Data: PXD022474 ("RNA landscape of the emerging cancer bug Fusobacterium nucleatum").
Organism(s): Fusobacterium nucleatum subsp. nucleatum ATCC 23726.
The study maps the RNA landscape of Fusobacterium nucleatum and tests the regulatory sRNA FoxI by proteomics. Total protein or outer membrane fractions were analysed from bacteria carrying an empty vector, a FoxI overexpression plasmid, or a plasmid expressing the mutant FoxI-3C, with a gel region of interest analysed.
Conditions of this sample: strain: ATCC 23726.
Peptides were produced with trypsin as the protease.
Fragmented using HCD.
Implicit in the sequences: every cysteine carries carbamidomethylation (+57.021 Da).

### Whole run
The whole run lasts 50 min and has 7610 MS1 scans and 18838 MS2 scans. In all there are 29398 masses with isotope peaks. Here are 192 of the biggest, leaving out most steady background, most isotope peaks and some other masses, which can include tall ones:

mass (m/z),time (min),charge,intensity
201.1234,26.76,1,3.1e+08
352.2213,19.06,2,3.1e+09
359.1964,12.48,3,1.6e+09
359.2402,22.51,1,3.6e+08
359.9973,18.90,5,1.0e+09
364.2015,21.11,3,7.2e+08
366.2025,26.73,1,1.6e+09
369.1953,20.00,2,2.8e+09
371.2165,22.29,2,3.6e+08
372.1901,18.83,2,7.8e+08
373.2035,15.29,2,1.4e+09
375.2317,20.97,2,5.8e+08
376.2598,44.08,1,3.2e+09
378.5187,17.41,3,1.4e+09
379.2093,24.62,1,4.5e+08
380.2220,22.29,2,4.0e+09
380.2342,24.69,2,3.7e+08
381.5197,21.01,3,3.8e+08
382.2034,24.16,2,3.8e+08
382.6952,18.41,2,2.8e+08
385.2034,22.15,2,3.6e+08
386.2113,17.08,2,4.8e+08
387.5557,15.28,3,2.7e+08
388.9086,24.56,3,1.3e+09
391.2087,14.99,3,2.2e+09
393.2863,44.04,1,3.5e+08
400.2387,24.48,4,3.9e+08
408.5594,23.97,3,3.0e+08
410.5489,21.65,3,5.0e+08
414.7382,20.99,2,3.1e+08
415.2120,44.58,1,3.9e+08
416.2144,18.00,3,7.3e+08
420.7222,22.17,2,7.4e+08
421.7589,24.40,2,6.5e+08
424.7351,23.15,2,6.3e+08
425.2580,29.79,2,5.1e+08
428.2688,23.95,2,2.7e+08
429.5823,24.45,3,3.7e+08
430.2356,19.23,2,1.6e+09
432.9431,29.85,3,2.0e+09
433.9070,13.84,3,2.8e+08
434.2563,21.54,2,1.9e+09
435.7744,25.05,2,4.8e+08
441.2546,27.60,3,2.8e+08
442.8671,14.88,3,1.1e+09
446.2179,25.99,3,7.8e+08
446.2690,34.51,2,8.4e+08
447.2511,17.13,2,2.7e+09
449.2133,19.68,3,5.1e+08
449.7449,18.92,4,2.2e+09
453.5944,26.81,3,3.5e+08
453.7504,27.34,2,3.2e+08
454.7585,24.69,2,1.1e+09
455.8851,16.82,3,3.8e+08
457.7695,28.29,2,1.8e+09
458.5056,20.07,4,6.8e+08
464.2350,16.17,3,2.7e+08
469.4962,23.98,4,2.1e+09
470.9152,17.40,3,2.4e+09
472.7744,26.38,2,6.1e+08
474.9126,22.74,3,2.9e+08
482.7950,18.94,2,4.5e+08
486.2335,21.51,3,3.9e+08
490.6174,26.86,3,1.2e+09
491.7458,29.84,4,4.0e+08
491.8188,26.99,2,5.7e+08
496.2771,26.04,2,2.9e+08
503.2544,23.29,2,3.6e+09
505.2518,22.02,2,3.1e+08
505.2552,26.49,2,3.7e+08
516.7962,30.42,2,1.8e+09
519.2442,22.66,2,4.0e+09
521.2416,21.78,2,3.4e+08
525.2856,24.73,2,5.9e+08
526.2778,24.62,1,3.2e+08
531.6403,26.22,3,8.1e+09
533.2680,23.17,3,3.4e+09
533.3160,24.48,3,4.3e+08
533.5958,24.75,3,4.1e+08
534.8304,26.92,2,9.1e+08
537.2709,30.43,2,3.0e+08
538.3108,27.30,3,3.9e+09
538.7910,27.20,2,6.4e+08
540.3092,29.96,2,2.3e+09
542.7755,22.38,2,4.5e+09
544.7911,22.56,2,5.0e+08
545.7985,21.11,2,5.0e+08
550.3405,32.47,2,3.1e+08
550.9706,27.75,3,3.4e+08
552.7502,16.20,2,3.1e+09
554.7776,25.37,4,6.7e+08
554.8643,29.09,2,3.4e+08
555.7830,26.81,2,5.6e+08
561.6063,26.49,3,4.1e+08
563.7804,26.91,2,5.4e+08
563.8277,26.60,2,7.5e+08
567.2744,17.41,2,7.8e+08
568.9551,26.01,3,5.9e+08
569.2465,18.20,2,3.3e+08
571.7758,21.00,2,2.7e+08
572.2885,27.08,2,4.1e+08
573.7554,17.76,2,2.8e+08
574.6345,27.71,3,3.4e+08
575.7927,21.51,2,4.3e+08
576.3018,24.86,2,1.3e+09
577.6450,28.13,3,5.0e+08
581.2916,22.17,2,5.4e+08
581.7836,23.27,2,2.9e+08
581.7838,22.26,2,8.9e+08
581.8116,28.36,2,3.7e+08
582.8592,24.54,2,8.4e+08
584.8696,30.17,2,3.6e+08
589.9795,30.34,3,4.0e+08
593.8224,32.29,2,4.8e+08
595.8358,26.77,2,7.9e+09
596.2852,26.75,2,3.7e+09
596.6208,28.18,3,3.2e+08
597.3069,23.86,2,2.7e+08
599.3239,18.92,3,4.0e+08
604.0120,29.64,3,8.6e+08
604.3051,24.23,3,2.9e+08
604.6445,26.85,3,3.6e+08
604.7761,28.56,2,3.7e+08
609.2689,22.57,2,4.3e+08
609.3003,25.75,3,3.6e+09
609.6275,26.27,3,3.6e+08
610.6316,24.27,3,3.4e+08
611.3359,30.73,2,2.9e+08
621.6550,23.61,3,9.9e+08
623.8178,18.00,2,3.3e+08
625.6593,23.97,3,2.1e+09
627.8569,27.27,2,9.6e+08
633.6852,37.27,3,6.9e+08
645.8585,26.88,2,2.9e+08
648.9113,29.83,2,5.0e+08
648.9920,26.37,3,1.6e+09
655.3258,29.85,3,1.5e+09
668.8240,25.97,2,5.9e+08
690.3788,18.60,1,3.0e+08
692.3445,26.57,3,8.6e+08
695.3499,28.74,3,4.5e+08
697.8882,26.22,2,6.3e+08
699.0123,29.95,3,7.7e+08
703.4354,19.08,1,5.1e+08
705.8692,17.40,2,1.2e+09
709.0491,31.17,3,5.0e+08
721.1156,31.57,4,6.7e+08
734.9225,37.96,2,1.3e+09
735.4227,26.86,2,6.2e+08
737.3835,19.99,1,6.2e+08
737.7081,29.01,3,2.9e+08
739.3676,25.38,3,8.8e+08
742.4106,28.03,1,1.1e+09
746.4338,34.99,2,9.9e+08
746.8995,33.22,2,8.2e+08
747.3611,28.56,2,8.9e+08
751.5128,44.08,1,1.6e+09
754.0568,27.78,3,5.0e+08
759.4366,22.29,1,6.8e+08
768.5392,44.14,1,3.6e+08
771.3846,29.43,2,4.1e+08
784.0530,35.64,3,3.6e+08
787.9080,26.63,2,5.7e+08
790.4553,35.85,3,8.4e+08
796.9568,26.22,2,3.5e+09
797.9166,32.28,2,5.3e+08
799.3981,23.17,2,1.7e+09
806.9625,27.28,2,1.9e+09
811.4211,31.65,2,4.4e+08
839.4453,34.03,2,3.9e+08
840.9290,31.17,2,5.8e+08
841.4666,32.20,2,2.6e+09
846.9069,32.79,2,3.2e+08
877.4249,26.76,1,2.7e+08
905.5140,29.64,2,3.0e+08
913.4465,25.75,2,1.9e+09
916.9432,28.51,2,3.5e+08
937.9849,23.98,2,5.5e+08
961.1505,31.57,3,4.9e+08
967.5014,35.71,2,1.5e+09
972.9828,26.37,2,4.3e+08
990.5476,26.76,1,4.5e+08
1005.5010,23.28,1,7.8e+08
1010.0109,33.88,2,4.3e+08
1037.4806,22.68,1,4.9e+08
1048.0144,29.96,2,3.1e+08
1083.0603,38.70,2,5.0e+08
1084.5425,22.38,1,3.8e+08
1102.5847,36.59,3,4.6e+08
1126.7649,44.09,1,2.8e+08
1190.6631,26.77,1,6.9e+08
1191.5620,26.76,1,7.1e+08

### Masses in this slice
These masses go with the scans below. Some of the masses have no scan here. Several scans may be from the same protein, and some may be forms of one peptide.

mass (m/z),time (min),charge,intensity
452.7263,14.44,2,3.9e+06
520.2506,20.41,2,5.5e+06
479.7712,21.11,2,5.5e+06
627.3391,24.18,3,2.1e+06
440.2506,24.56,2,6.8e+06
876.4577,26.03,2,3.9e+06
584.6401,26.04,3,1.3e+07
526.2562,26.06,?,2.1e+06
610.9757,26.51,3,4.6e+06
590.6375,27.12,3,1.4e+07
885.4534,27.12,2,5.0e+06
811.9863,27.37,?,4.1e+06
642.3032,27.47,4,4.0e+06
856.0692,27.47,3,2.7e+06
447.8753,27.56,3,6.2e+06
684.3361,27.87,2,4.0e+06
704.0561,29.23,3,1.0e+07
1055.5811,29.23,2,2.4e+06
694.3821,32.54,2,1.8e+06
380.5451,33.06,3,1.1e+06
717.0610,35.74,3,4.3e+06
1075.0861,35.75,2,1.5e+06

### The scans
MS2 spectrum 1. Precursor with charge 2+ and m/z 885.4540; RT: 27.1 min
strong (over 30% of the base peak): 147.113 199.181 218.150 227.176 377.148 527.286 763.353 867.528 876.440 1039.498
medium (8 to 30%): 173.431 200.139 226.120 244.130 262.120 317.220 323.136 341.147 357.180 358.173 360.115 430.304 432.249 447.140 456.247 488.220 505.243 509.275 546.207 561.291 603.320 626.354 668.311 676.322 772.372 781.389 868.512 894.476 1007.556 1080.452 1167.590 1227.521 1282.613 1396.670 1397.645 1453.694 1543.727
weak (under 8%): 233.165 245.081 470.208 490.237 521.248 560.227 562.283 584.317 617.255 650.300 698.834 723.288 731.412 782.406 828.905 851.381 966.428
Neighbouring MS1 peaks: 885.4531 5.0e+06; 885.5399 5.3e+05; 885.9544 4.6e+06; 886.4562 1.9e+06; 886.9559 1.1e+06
Potential peptides:
#1 IIFNDKYISDEDVAK (prob. 99%)
Protein: Dihydrofolate synthase/folylpolyglutamate synthase (folC, D5RA58)
Interpreted peaks:
147.113  y1
199.181  a2
200.139  y2-H2O
218.150  y2
227.176  b2
244.130  int. DK
262.120  int. FN
317.220  y3
358.173  int. NDK
377.148  int. FND
432.249  y4
447.140  int. SDED
505.243  int. FNDK
561.291  y5
603.320  b5
676.322  y6
698.834  y12++
731.412  b6
763.353  y7
772.372  y13++
828.905  y14++
876.440  y8
894.476  b7
1007.556  b8
1039.498  y9
1167.590  y10
1282.613  y11
1396.670  y12
1453.694  b12
1543.727  y13

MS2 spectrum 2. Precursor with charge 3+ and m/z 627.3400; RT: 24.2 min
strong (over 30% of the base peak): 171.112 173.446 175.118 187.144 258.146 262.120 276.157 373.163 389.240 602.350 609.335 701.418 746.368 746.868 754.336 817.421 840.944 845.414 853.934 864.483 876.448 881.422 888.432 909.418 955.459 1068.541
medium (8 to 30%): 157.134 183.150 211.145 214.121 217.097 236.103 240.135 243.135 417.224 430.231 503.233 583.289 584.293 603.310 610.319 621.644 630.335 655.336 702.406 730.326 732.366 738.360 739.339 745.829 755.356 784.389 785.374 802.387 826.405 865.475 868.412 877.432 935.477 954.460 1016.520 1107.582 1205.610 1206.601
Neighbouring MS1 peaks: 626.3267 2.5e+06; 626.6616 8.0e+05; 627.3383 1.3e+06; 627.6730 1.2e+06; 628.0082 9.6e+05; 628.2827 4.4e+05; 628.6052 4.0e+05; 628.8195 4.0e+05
Potential peptides:
#1 KAIEETTDKYVNVLEK (prob. 99%)
Protein: Dihydrofolate synthase/folylpolyglutamate synthase (folC, D5RA58)
Interpreted peaks:
258.146  y2-H2O
276.157  y2
389.240  y3
602.350  y5
655.336  b6-NH3
701.418  y6
784.389  y13++
840.944  y14++
864.483  y7
876.448  y15++
888.432  b8
1016.520  b9

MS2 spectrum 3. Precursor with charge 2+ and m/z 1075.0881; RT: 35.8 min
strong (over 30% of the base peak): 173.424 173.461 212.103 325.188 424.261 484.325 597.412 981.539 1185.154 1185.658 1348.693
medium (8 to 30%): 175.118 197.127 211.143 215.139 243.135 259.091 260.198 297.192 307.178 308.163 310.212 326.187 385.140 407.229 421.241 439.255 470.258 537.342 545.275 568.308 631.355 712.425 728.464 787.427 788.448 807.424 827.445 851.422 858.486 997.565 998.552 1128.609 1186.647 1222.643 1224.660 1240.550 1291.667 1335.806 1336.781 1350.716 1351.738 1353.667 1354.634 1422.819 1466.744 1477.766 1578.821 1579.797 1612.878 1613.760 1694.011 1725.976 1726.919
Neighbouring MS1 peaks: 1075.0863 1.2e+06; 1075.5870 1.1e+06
Potential peptides:
#1 NPLVIFDGAHNLAGVEELIK (prob. 90%)
Protein: Dihydrofolate synthase/folylpolyglutamate synthase (folC, D5RA58)
Interpreted peaks:
212.103  b2
260.198  y2
297.192  a3
307.178  b3-H2O
308.163  b3-NH3
310.212  int. PLV
325.188  b3
407.229  b4-NH3
424.261  b4
537.342  b5
631.355  y5
712.425  y6-H2O
858.486  y8
1291.667  b12
1350.716  y13

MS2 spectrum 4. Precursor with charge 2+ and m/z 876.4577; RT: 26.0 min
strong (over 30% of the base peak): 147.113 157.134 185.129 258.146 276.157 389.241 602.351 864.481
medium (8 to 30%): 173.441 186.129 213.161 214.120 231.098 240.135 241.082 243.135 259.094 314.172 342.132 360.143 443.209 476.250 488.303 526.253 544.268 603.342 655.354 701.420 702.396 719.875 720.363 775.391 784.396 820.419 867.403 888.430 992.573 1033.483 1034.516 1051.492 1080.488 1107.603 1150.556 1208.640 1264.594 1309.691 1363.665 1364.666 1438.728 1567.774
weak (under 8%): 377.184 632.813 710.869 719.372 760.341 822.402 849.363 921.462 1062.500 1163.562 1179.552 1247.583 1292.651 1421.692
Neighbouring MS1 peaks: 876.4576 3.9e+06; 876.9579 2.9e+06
Relative to scan 2, the neutral mass is about 128.10 Da lighter. Recurring here: scan 2's y2, y3, y5, y6, y7 and y13++. Shifted by that mass: scan 2's b8 to 760.341 (b7 here), b9 to 888.430 (b8 here).
Potential peptides:
#1 AIEETTDKYVNVLEK (prob. 99%)
Protein: Dihydrofolate synthase/folylpolyglutamate synthase (folC, D5RA58)
Interpreted peaks:
147.113  y1
157.134  a2
185.129  b2
213.161  int. VL
214.120  int. VN
231.098  int. ET
241.082  int. EE-H2O
243.135  int. IE
258.146  y2-H2O
259.094  int. EE
276.157  y2
314.172  b3
377.184  int. YVN
389.241  y3
443.209  b4
476.250  int. YVNV
488.303  y4
526.253  b9++
544.268  b5
602.351  y5
632.813  b11++
655.354  y11++
701.420  y6
710.869  y12-H2O++
719.875  y12++
760.341  b7
775.391  y13-H2O++
784.396  y13++
864.481  y7
888.430  b8
992.573  y8
1033.483  b9-H2O
1051.492  b9
1107.603  y9
1150.556  b10
1208.640  y10
1247.583  b11-NH3
1264.594  b11
1292.651  y11-NH3
1309.691  y11
1363.665  b12
1364.666  b12 iso1
1421.692  y12-NH3
1438.728  y12
1567.774  y13

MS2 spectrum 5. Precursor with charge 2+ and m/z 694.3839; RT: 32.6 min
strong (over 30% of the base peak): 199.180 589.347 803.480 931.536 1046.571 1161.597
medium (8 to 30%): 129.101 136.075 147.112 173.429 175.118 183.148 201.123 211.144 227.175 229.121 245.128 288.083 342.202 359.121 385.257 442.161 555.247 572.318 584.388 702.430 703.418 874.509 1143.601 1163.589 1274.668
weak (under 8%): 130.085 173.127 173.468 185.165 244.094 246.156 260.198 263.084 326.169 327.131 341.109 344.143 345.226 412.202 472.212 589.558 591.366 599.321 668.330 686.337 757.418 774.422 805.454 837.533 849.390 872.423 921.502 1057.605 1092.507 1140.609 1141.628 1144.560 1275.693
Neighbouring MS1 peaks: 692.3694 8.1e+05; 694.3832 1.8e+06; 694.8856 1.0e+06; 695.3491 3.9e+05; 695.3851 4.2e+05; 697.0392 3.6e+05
Potential peptides:
#1 LLDDGATIPFVAR (prob. 99%)
Protein: Tex-like protein N-terminal domain protein (HMPREF0397_1448, D5RE13)
Interpreted peaks:
175.118  y1
183.148  int. IP-CO
199.180  a2
211.144  int. IP
227.175  b2
244.094  int. DGA
245.128  int. PF
246.156  y2
288.083  int. DDG
342.202  b3
344.143  int. LDD
345.226  y3
359.121  int. DDGA
572.318  y5-NH3
589.347  y5
668.330  b7-H2O
686.337  b7
702.430  y6
803.480  y7
874.509  y8
931.536  y9
1046.571  y10
1144.560  y11-NH3
1161.597  y11
1274.668  y12

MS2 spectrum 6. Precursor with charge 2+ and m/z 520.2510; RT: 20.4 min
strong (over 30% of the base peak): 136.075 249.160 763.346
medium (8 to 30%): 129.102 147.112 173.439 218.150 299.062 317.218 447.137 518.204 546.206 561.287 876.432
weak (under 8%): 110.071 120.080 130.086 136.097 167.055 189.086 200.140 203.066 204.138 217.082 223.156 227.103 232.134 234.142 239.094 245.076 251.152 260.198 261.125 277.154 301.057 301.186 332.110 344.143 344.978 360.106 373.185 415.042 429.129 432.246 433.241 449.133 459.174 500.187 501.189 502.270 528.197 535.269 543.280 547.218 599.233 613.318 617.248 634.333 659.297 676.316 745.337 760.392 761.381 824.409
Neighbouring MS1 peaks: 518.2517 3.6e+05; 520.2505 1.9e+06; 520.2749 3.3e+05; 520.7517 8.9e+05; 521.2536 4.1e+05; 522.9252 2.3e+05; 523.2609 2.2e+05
Against scan 1, this peptide measures about 730.41 Da lighter. Shared peaks include scan 1's y1, y2, y3, y4, y5, y6, y7 and y8. Moved by the same mass: that scan's b8 to 277.154 (b2 here).
Potential peptides:
#1 YISDEDVAK (prob. 99%)
Protein: Dihydrofolate synthase/folylpolyglutamate synthase (folC, D5RA58)
Interpreted peaks:
129.102  y1-H2O
130.086  y1-NH3
136.075  Imm-Y
147.112  y1
200.140  y2-H2O
203.066  int. SD
217.082  int. DE-CO
218.150  y2
245.076  int. DE
249.160  a2
277.154  b2
317.218  y3
332.110  int. SDE
344.143  int. EDV
360.106  int. DED
432.246  y4
447.137  int. SDED
459.174  int. DEDV
543.280  y5-H2O
561.287  y5
676.316  y6
745.337  y7-H2O
763.346  y7
876.432  y8

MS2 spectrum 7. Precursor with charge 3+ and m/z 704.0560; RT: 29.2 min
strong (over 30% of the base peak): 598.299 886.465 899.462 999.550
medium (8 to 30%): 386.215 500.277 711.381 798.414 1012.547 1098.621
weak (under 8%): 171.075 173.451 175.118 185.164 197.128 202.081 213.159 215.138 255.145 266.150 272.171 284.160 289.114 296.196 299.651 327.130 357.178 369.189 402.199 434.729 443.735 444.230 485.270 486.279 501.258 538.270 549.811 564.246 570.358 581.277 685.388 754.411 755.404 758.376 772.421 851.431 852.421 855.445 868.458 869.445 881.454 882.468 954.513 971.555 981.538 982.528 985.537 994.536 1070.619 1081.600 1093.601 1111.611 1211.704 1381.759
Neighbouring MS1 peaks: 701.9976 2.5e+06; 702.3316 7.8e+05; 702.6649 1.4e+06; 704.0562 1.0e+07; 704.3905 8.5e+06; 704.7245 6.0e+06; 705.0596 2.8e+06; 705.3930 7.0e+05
Potential peptides:
#1 KLNEISSNIVLTSIPDNPR (prob. 99%)
Protein: Dihydrofolate synthase/folylpolyglutamate synthase (folC, D5RA58)
Interpreted peaks:
175.118  y1
185.164  int. IV-CO
197.128  int. LT-H2O
202.081  int. SN
213.159  int. IV
215.138  int. LT
255.145  y2-NH3
272.171  y2
289.114  int. SSN
299.651  y5++
327.130  int. PDN
357.178  int. LNE
369.189  y3-NH3
386.215  y3
402.199  int. ISSN
434.729  b8-H2O++
443.735  b8++
485.270  b4
500.277  b9++
549.811  b10++
581.277  y5-NH3
598.299  y5
685.388  b6
711.381  y6
754.411  b7-H2O
755.404  b7-NH3
772.421  b7
798.414  y7
868.458  b8-H2O
869.445  b8-NH3
881.454  y8-H2O
886.465  b8
899.462  y8
971.555  a9
981.538  b9-H2O
982.528  b9-NH3
994.536  y9-H2O
999.550  b9
1012.547  y9
1070.619  a10
1081.600  b10-NH3
1093.601  y10-H2O
1098.621  b10
1111.611  y10
1211.704  b11
1381.759  b13-H2O

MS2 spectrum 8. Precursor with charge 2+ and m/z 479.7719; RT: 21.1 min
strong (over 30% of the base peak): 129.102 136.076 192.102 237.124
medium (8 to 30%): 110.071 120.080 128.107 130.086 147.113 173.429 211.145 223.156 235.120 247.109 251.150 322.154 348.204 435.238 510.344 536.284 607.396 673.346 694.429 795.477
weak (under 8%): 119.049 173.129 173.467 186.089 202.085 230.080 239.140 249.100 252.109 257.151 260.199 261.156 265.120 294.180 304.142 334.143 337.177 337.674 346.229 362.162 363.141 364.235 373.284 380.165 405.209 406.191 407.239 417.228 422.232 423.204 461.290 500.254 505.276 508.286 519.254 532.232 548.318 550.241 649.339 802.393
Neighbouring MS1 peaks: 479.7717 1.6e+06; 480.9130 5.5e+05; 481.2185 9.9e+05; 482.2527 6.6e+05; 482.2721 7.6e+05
Potential peptides:
#1 YTSPHILK (prob. 99%)
Protein: Dihydrofolate synthase/folylpolyglutamate synthase (folC, D5RA58)
Interpreted peaks:
110.071  Imm-H
129.102  y1-H2O
130.086  y1-NH3
136.076  Imm-Y
147.113  y1
223.156  int. HI-CO
235.120  int. PH
237.124  a2
247.109  b2-H2O
251.150  int. HI
260.199  y2
265.120  b2
304.142  int. SPH-H2O
322.154  int. SPH
334.143  b3-H2O
348.204  int. PHI
364.235  int. HIL
373.284  y3
423.204  int. TSPH
435.238  int. SPHI
461.290  int. PHIL
510.344  y4
607.396  y5
694.429  y6
795.477  y7

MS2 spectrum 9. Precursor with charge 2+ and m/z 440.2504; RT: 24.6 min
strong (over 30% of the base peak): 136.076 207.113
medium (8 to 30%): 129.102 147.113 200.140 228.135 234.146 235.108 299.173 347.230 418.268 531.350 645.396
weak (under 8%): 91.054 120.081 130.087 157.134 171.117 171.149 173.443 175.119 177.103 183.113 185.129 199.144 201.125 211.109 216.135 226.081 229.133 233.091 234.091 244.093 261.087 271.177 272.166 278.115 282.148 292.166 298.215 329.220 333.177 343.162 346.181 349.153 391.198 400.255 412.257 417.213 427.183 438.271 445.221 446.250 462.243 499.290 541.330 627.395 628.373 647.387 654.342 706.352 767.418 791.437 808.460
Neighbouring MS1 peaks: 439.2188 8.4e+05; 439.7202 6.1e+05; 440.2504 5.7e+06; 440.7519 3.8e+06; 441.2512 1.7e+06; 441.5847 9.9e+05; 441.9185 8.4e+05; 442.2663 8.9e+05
Potential peptides:
#1 AYNLALSK (prob. 85%)
#2 AYNIALSK (prob. 15%)
Mass alone cannot separate the I and L versions.
Protein: Dihydrofolate synthase/folylpolyglutamate synthase (folC, D5RA58)
Interpreted peaks under the best match:
129.102  y1-H2O
130.087  y1-NH3
136.076  Imm-Y
147.113  y1
157.134  int. LA-CO
185.129  int. LA
200.140  int. NL-CO
201.125  y4-NH3++
207.113  a2
216.135  y2-H2O
228.135  int. NL
234.146  y2
235.108  b2
278.115  int. YN
298.215  int. LAL
299.173  int. NLA
329.220  y3-H2O
347.230  y3
349.153  b3
391.198  int. YNL
400.255  y4-H2O
412.257  int. NLAL
418.268  y4
531.350  y5
628.373  y6-NH3
645.396  y6
791.437  y7-NH3
808.460  y7

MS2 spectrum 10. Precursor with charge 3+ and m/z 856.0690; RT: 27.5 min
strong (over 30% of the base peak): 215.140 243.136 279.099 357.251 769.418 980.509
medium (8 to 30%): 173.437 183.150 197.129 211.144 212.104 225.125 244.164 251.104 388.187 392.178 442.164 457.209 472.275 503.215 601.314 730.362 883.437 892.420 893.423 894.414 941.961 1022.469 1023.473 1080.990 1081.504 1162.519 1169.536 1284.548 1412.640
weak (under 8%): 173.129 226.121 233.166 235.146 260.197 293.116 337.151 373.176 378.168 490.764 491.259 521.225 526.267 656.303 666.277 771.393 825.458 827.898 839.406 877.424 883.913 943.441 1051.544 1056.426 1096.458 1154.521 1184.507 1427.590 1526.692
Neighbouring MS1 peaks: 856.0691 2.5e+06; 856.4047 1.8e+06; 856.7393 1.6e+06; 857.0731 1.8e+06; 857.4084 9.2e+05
Potential peptides:
#1 ELYDYVENKKDFEYEEDPIK (prob. 99%)
Protein: Dihydrofolate synthase/folylpolyglutamate synthase (folC, D5RA58)
Interpreted peaks:
183.150  int. PI-CO
211.144  int. PI
215.140  a2
225.125  b2-H2O
243.136  b2
251.104  int. YD-CO
260.197  y2
279.099  int. YD
357.251  y3
388.187  b3-H2O
392.178  int. LYD
472.275  y4
503.215  b4-H2O
521.225  b4
601.314  y5
666.277  b5-H2O
730.362  y6
827.898  y13++
883.913  y14-NH3++
892.420  y14++
893.423  y7
941.961  y15++
1022.469  y8
1023.473  y16++
1080.990  y17++
1096.458  b17-H2O++
1154.521  b9
1162.519  y18++
1169.536  y9
1284.548  y10
1412.640  y11
1526.692  b12-H2O

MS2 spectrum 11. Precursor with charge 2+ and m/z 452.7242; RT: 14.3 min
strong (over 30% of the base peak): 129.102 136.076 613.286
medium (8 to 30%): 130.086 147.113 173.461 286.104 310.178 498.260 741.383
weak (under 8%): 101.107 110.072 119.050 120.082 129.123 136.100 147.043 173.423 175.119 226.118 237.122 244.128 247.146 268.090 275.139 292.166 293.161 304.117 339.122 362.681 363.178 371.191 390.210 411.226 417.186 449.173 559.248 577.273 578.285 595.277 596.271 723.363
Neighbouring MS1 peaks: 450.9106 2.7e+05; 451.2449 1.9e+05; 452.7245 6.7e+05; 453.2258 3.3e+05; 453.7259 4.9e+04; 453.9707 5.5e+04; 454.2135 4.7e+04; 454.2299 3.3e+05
Potential peptides:
#1 YKDSTYK (prob. 99%)
Protein: Dihydrofolate synthase/folylpolyglutamate synthase (folC, D5RA58)
Interpreted peaks:
101.107  Imm-K
129.102  y1-H2O
130.086  y1-NH3
136.076  Imm-Y
147.113  y1
244.128  int. KD
275.139  b2-NH3
286.104  int. DST-H2O
292.166  b2
304.117  int. DST
310.178  y2
362.681  y6-NH3++
371.191  y6++
411.226  y3
498.260  y4
595.277  b5
613.286  y5
723.363  y6-H2O
741.383  y6

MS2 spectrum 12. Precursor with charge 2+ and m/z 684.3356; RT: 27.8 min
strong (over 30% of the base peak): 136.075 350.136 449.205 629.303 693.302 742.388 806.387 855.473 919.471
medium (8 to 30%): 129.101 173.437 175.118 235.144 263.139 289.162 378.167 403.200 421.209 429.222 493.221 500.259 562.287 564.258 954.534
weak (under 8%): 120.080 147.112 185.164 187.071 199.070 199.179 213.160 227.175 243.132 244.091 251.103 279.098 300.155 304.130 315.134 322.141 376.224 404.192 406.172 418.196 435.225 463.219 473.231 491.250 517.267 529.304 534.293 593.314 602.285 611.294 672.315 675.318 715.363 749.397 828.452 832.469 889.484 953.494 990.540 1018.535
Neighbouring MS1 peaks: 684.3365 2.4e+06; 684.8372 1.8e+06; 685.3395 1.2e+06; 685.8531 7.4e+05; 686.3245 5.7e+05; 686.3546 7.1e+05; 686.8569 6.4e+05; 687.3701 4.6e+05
Potential peptides:
#1 ADYVILEAGM(ox)GGR (prob. 99%)
Protein: Dihydrofolate synthase/folylpolyglutamate synthase (folC, D5RA58)
Interpreted peaks:
136.075  Imm-Y
175.118  y1
185.164  int. VI-CO
187.071  b2
199.179  int. IL-CO
213.160  int. VI
227.175  int. IL
235.144  int. YV-CO
251.103  int. DY-CO
263.139  int. YV
279.098  int. DY
289.162  y3
322.141  a3
350.136  b3
376.224  int. YVI
378.167  int. DYV
421.209  a4
429.222  y5-CH4SO
449.205  b4
491.250  int. DYVI
493.221  y5
500.259  y6-CH4SO
534.293  a5
562.287  b5
564.258  y6
629.303  y7-CH4SO
693.302  y7
742.388  y8-CH4SO
806.387  y8
855.473  y9-CH4SO
919.471  y9
954.534  y10-CH4SO
1018.535  y10

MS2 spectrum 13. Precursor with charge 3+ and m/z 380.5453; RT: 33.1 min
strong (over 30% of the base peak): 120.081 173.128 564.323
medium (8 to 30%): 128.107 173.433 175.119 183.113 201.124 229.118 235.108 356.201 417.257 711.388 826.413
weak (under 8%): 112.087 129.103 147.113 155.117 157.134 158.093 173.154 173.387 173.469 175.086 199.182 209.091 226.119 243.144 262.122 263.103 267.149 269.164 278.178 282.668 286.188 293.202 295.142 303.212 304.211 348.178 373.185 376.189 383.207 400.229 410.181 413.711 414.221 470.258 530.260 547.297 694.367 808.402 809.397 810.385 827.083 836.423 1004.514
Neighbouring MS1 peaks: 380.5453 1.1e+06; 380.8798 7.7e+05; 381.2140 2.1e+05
Potential peptides:
#1 SILDFFNKR (prob. 99%)
Protein: DNA replication and repair protein RecF (recF, D5RE76)
Interpreted peaks:
112.087  Imm-R-NH3
120.081  Imm-F
158.093  y1-NH3
173.128  a2
175.119  y1
183.113  b2-H2O
201.124  b2
229.118  int. LD
235.108  int. DF-CO
243.144  int. NK
263.103  int. DF
267.149  int. FF-CO
282.668  y4++
286.188  y2-NH3
295.142  int. FF
303.212  y2
356.201  y5++
376.189  int. LDF
400.229  y3-NH3
413.711  y6++
417.257  y3
470.258  y7++
547.297  y4-NH3
564.323  y4
694.367  y5-NH3
711.388  y5
808.402  y6-H2O
809.397  y6-NH3
826.413  y6

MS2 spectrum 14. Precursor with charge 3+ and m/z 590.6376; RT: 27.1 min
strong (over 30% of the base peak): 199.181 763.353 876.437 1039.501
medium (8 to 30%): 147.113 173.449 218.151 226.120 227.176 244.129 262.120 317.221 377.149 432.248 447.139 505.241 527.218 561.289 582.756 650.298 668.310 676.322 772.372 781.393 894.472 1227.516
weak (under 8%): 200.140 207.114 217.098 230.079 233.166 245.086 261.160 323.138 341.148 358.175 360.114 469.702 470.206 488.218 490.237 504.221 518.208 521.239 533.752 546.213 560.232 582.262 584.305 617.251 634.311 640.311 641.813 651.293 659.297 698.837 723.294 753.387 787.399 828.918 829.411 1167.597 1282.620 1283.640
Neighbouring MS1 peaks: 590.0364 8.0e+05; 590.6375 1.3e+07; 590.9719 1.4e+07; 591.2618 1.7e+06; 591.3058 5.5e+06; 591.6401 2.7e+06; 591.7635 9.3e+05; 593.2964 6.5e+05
Same neutral mass as scan 1, at another charge and at about the same time. Recurring here: that scan's y7, y8, y9, y10, y11, y12++, y13++ and y14++.
Potential peptides:
#1 IIFNDKYISDEDVAK (prob. 99%)
Protein: Dihydrofolate synthase/folylpolyglutamate synthase (folC, D5RA58)
Interpreted peaks:
147.113  y1
199.181  a2
200.140  y2-H2O
218.151  y2
227.176  b2
230.079  int. ND
233.166  int. IF-CO
244.129  int. DK
261.160  int. IF
262.120  int. FN
317.221  y3
358.175  int. NDK
377.149  int. FND
432.248  y4
447.139  int. SDED
505.241  int. FNDK
521.239  int. NDKY
561.289  y5
584.305  y10++
641.813  y11++
659.297  y6-NH3
676.322  y6
698.837  y12++
763.353  y7
772.372  y13++
828.918  y14++
876.437  y8
894.472  b7
1039.501  y9
1167.597  y10
1282.620  y11

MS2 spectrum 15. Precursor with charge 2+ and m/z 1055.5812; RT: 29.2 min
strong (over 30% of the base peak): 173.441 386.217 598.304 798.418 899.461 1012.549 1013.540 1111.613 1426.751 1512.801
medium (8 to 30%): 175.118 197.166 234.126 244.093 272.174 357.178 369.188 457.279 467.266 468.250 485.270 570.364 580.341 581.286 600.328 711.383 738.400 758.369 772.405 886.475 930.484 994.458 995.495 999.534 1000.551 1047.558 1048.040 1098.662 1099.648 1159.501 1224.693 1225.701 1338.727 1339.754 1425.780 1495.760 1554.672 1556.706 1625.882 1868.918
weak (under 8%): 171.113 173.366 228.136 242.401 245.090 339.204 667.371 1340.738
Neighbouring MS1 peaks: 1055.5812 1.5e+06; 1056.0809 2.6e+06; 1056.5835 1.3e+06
Same neutral mass as scan 7, in a different charge state and at about the same time. The peaks in common include that scan's y2, y3, y5, y6, y7, y8, y9 and y10.
Potential peptides:
#1 KLNEISSNIVLTSIPDNPR (prob. 99%)
Protein: Dihydrofolate synthase/folylpolyglutamate synthase (folC, D5RA58)
Interpreted peaks:
175.118  y1
228.136  int. LN
244.093  int. NE
272.174  y2
339.204  b3-NH3
357.178  int. LNE
369.188  y3-NH3
386.217  y3
457.279  a4
467.266  b4-H2O
468.250  b4-NH3
485.270  b4
580.341  b5-H2O
598.304  y5
667.371  b6-H2O
711.383  y6
772.405  b7
798.418  y7
886.475  b8
899.461  y8
999.534  b9
1012.549  y9
1111.613  y10
1224.693  y11
1225.701  y11 iso1
1338.727  y12
1425.780  y13
1495.760  y14-NH3
1512.801  y14
1625.882  y15

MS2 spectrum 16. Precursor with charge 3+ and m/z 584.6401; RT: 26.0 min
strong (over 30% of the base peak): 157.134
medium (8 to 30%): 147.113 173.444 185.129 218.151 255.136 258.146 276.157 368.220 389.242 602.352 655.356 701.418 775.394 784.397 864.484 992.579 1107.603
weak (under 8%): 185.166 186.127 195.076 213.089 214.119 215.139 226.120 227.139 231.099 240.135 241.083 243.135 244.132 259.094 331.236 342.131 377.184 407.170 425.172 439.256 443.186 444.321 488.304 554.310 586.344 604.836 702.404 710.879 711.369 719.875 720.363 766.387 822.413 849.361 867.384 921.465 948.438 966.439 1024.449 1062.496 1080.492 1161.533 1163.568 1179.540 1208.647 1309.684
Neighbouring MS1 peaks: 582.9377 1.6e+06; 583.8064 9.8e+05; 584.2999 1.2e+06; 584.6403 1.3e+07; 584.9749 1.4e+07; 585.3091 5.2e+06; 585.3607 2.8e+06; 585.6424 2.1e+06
The same neutral mass as scan 4, in a different charge state and at about the same time. Recurring here: that scan's y7, y8, y9, y10, y11, y11++, y12++ and y13++.
Potential peptides:
#1 AIEETTDKYVNVLEK (prob. 99%)
Protein: Dihydrofolate synthase/folylpolyglutamate synthase (folC, D5RA58)
Interpreted peaks:
147.113  y1
157.134  a2
185.129  b2
213.089  int. ET-H2O
214.119  int. VN
215.139  int. IE-CO
231.099  int. ET
241.083  int. EE-H2O
243.135  int. IE
244.132  int. DK
258.146  y2-H2O
259.094  int. EE
276.157  y2
377.184  int. YVN
389.242  y3
488.304  y4
554.310  y9++
602.352  y5
604.836  y10++
655.356  y11++
701.418  y6
710.879  y12-H2O++
711.369  y12-NH3++
719.875  y12++
775.394  y13-H2O++
784.397  y13++
864.484  y7
992.579  y8
1107.603  y9
1208.647  y10
1309.684  y11

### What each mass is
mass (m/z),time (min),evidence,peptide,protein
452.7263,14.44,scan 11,YKDSTYK,folC
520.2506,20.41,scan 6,YISDEDVAK,folC
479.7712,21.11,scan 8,YTSPHILK,folC
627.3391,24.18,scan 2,KAIEETTDKYVNVLEK,folC
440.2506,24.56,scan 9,AYNLALSK,folC
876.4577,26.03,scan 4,AIEETTDKYVNVLEK,folC
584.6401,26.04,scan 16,AIEETTDKYVNVLEK,folC
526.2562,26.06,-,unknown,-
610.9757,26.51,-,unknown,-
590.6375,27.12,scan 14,IIFNDKYISDEDVAK,folC
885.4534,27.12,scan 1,IIFNDKYISDEDVAK,folC
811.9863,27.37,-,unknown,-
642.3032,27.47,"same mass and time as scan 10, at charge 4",ELYDYVENKKDFEYEEDPIK,folC
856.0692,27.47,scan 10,ELYDYVENKKDFEYEEDPIK,folC
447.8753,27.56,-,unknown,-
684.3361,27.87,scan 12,ADYVILEAGM(ox)GGR,folC
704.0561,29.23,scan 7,KLNEISSNIVLTSIPDNPR,folC
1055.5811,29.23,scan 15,KLNEISSNIVLTSIPDNPR,folC
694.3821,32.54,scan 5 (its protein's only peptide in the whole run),LLDDGATIPFVAR,Tex-like protein N-terminal domain protein (D5RE13) (rests on one peptide)
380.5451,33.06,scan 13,SILDFFNKR,recF
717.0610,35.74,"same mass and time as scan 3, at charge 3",NPLVIFDGAHNLAGVEELIK,folC
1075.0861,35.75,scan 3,NPLVIFDGAHNLAGVEELIK,folC

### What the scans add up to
- Scans 1, 2, 3, 4, 6, 7, 8, 9, 10, 11, 12, 14, 15 and 16: 11 peptides of Dihydrofolate synthase/folylpolyglutamate synthase (folC, D5RA58). These scans cover residues 75-82, 87-101, 136-148, 205-227, 293-312, 341-359 and 365-392 of its 415 residues.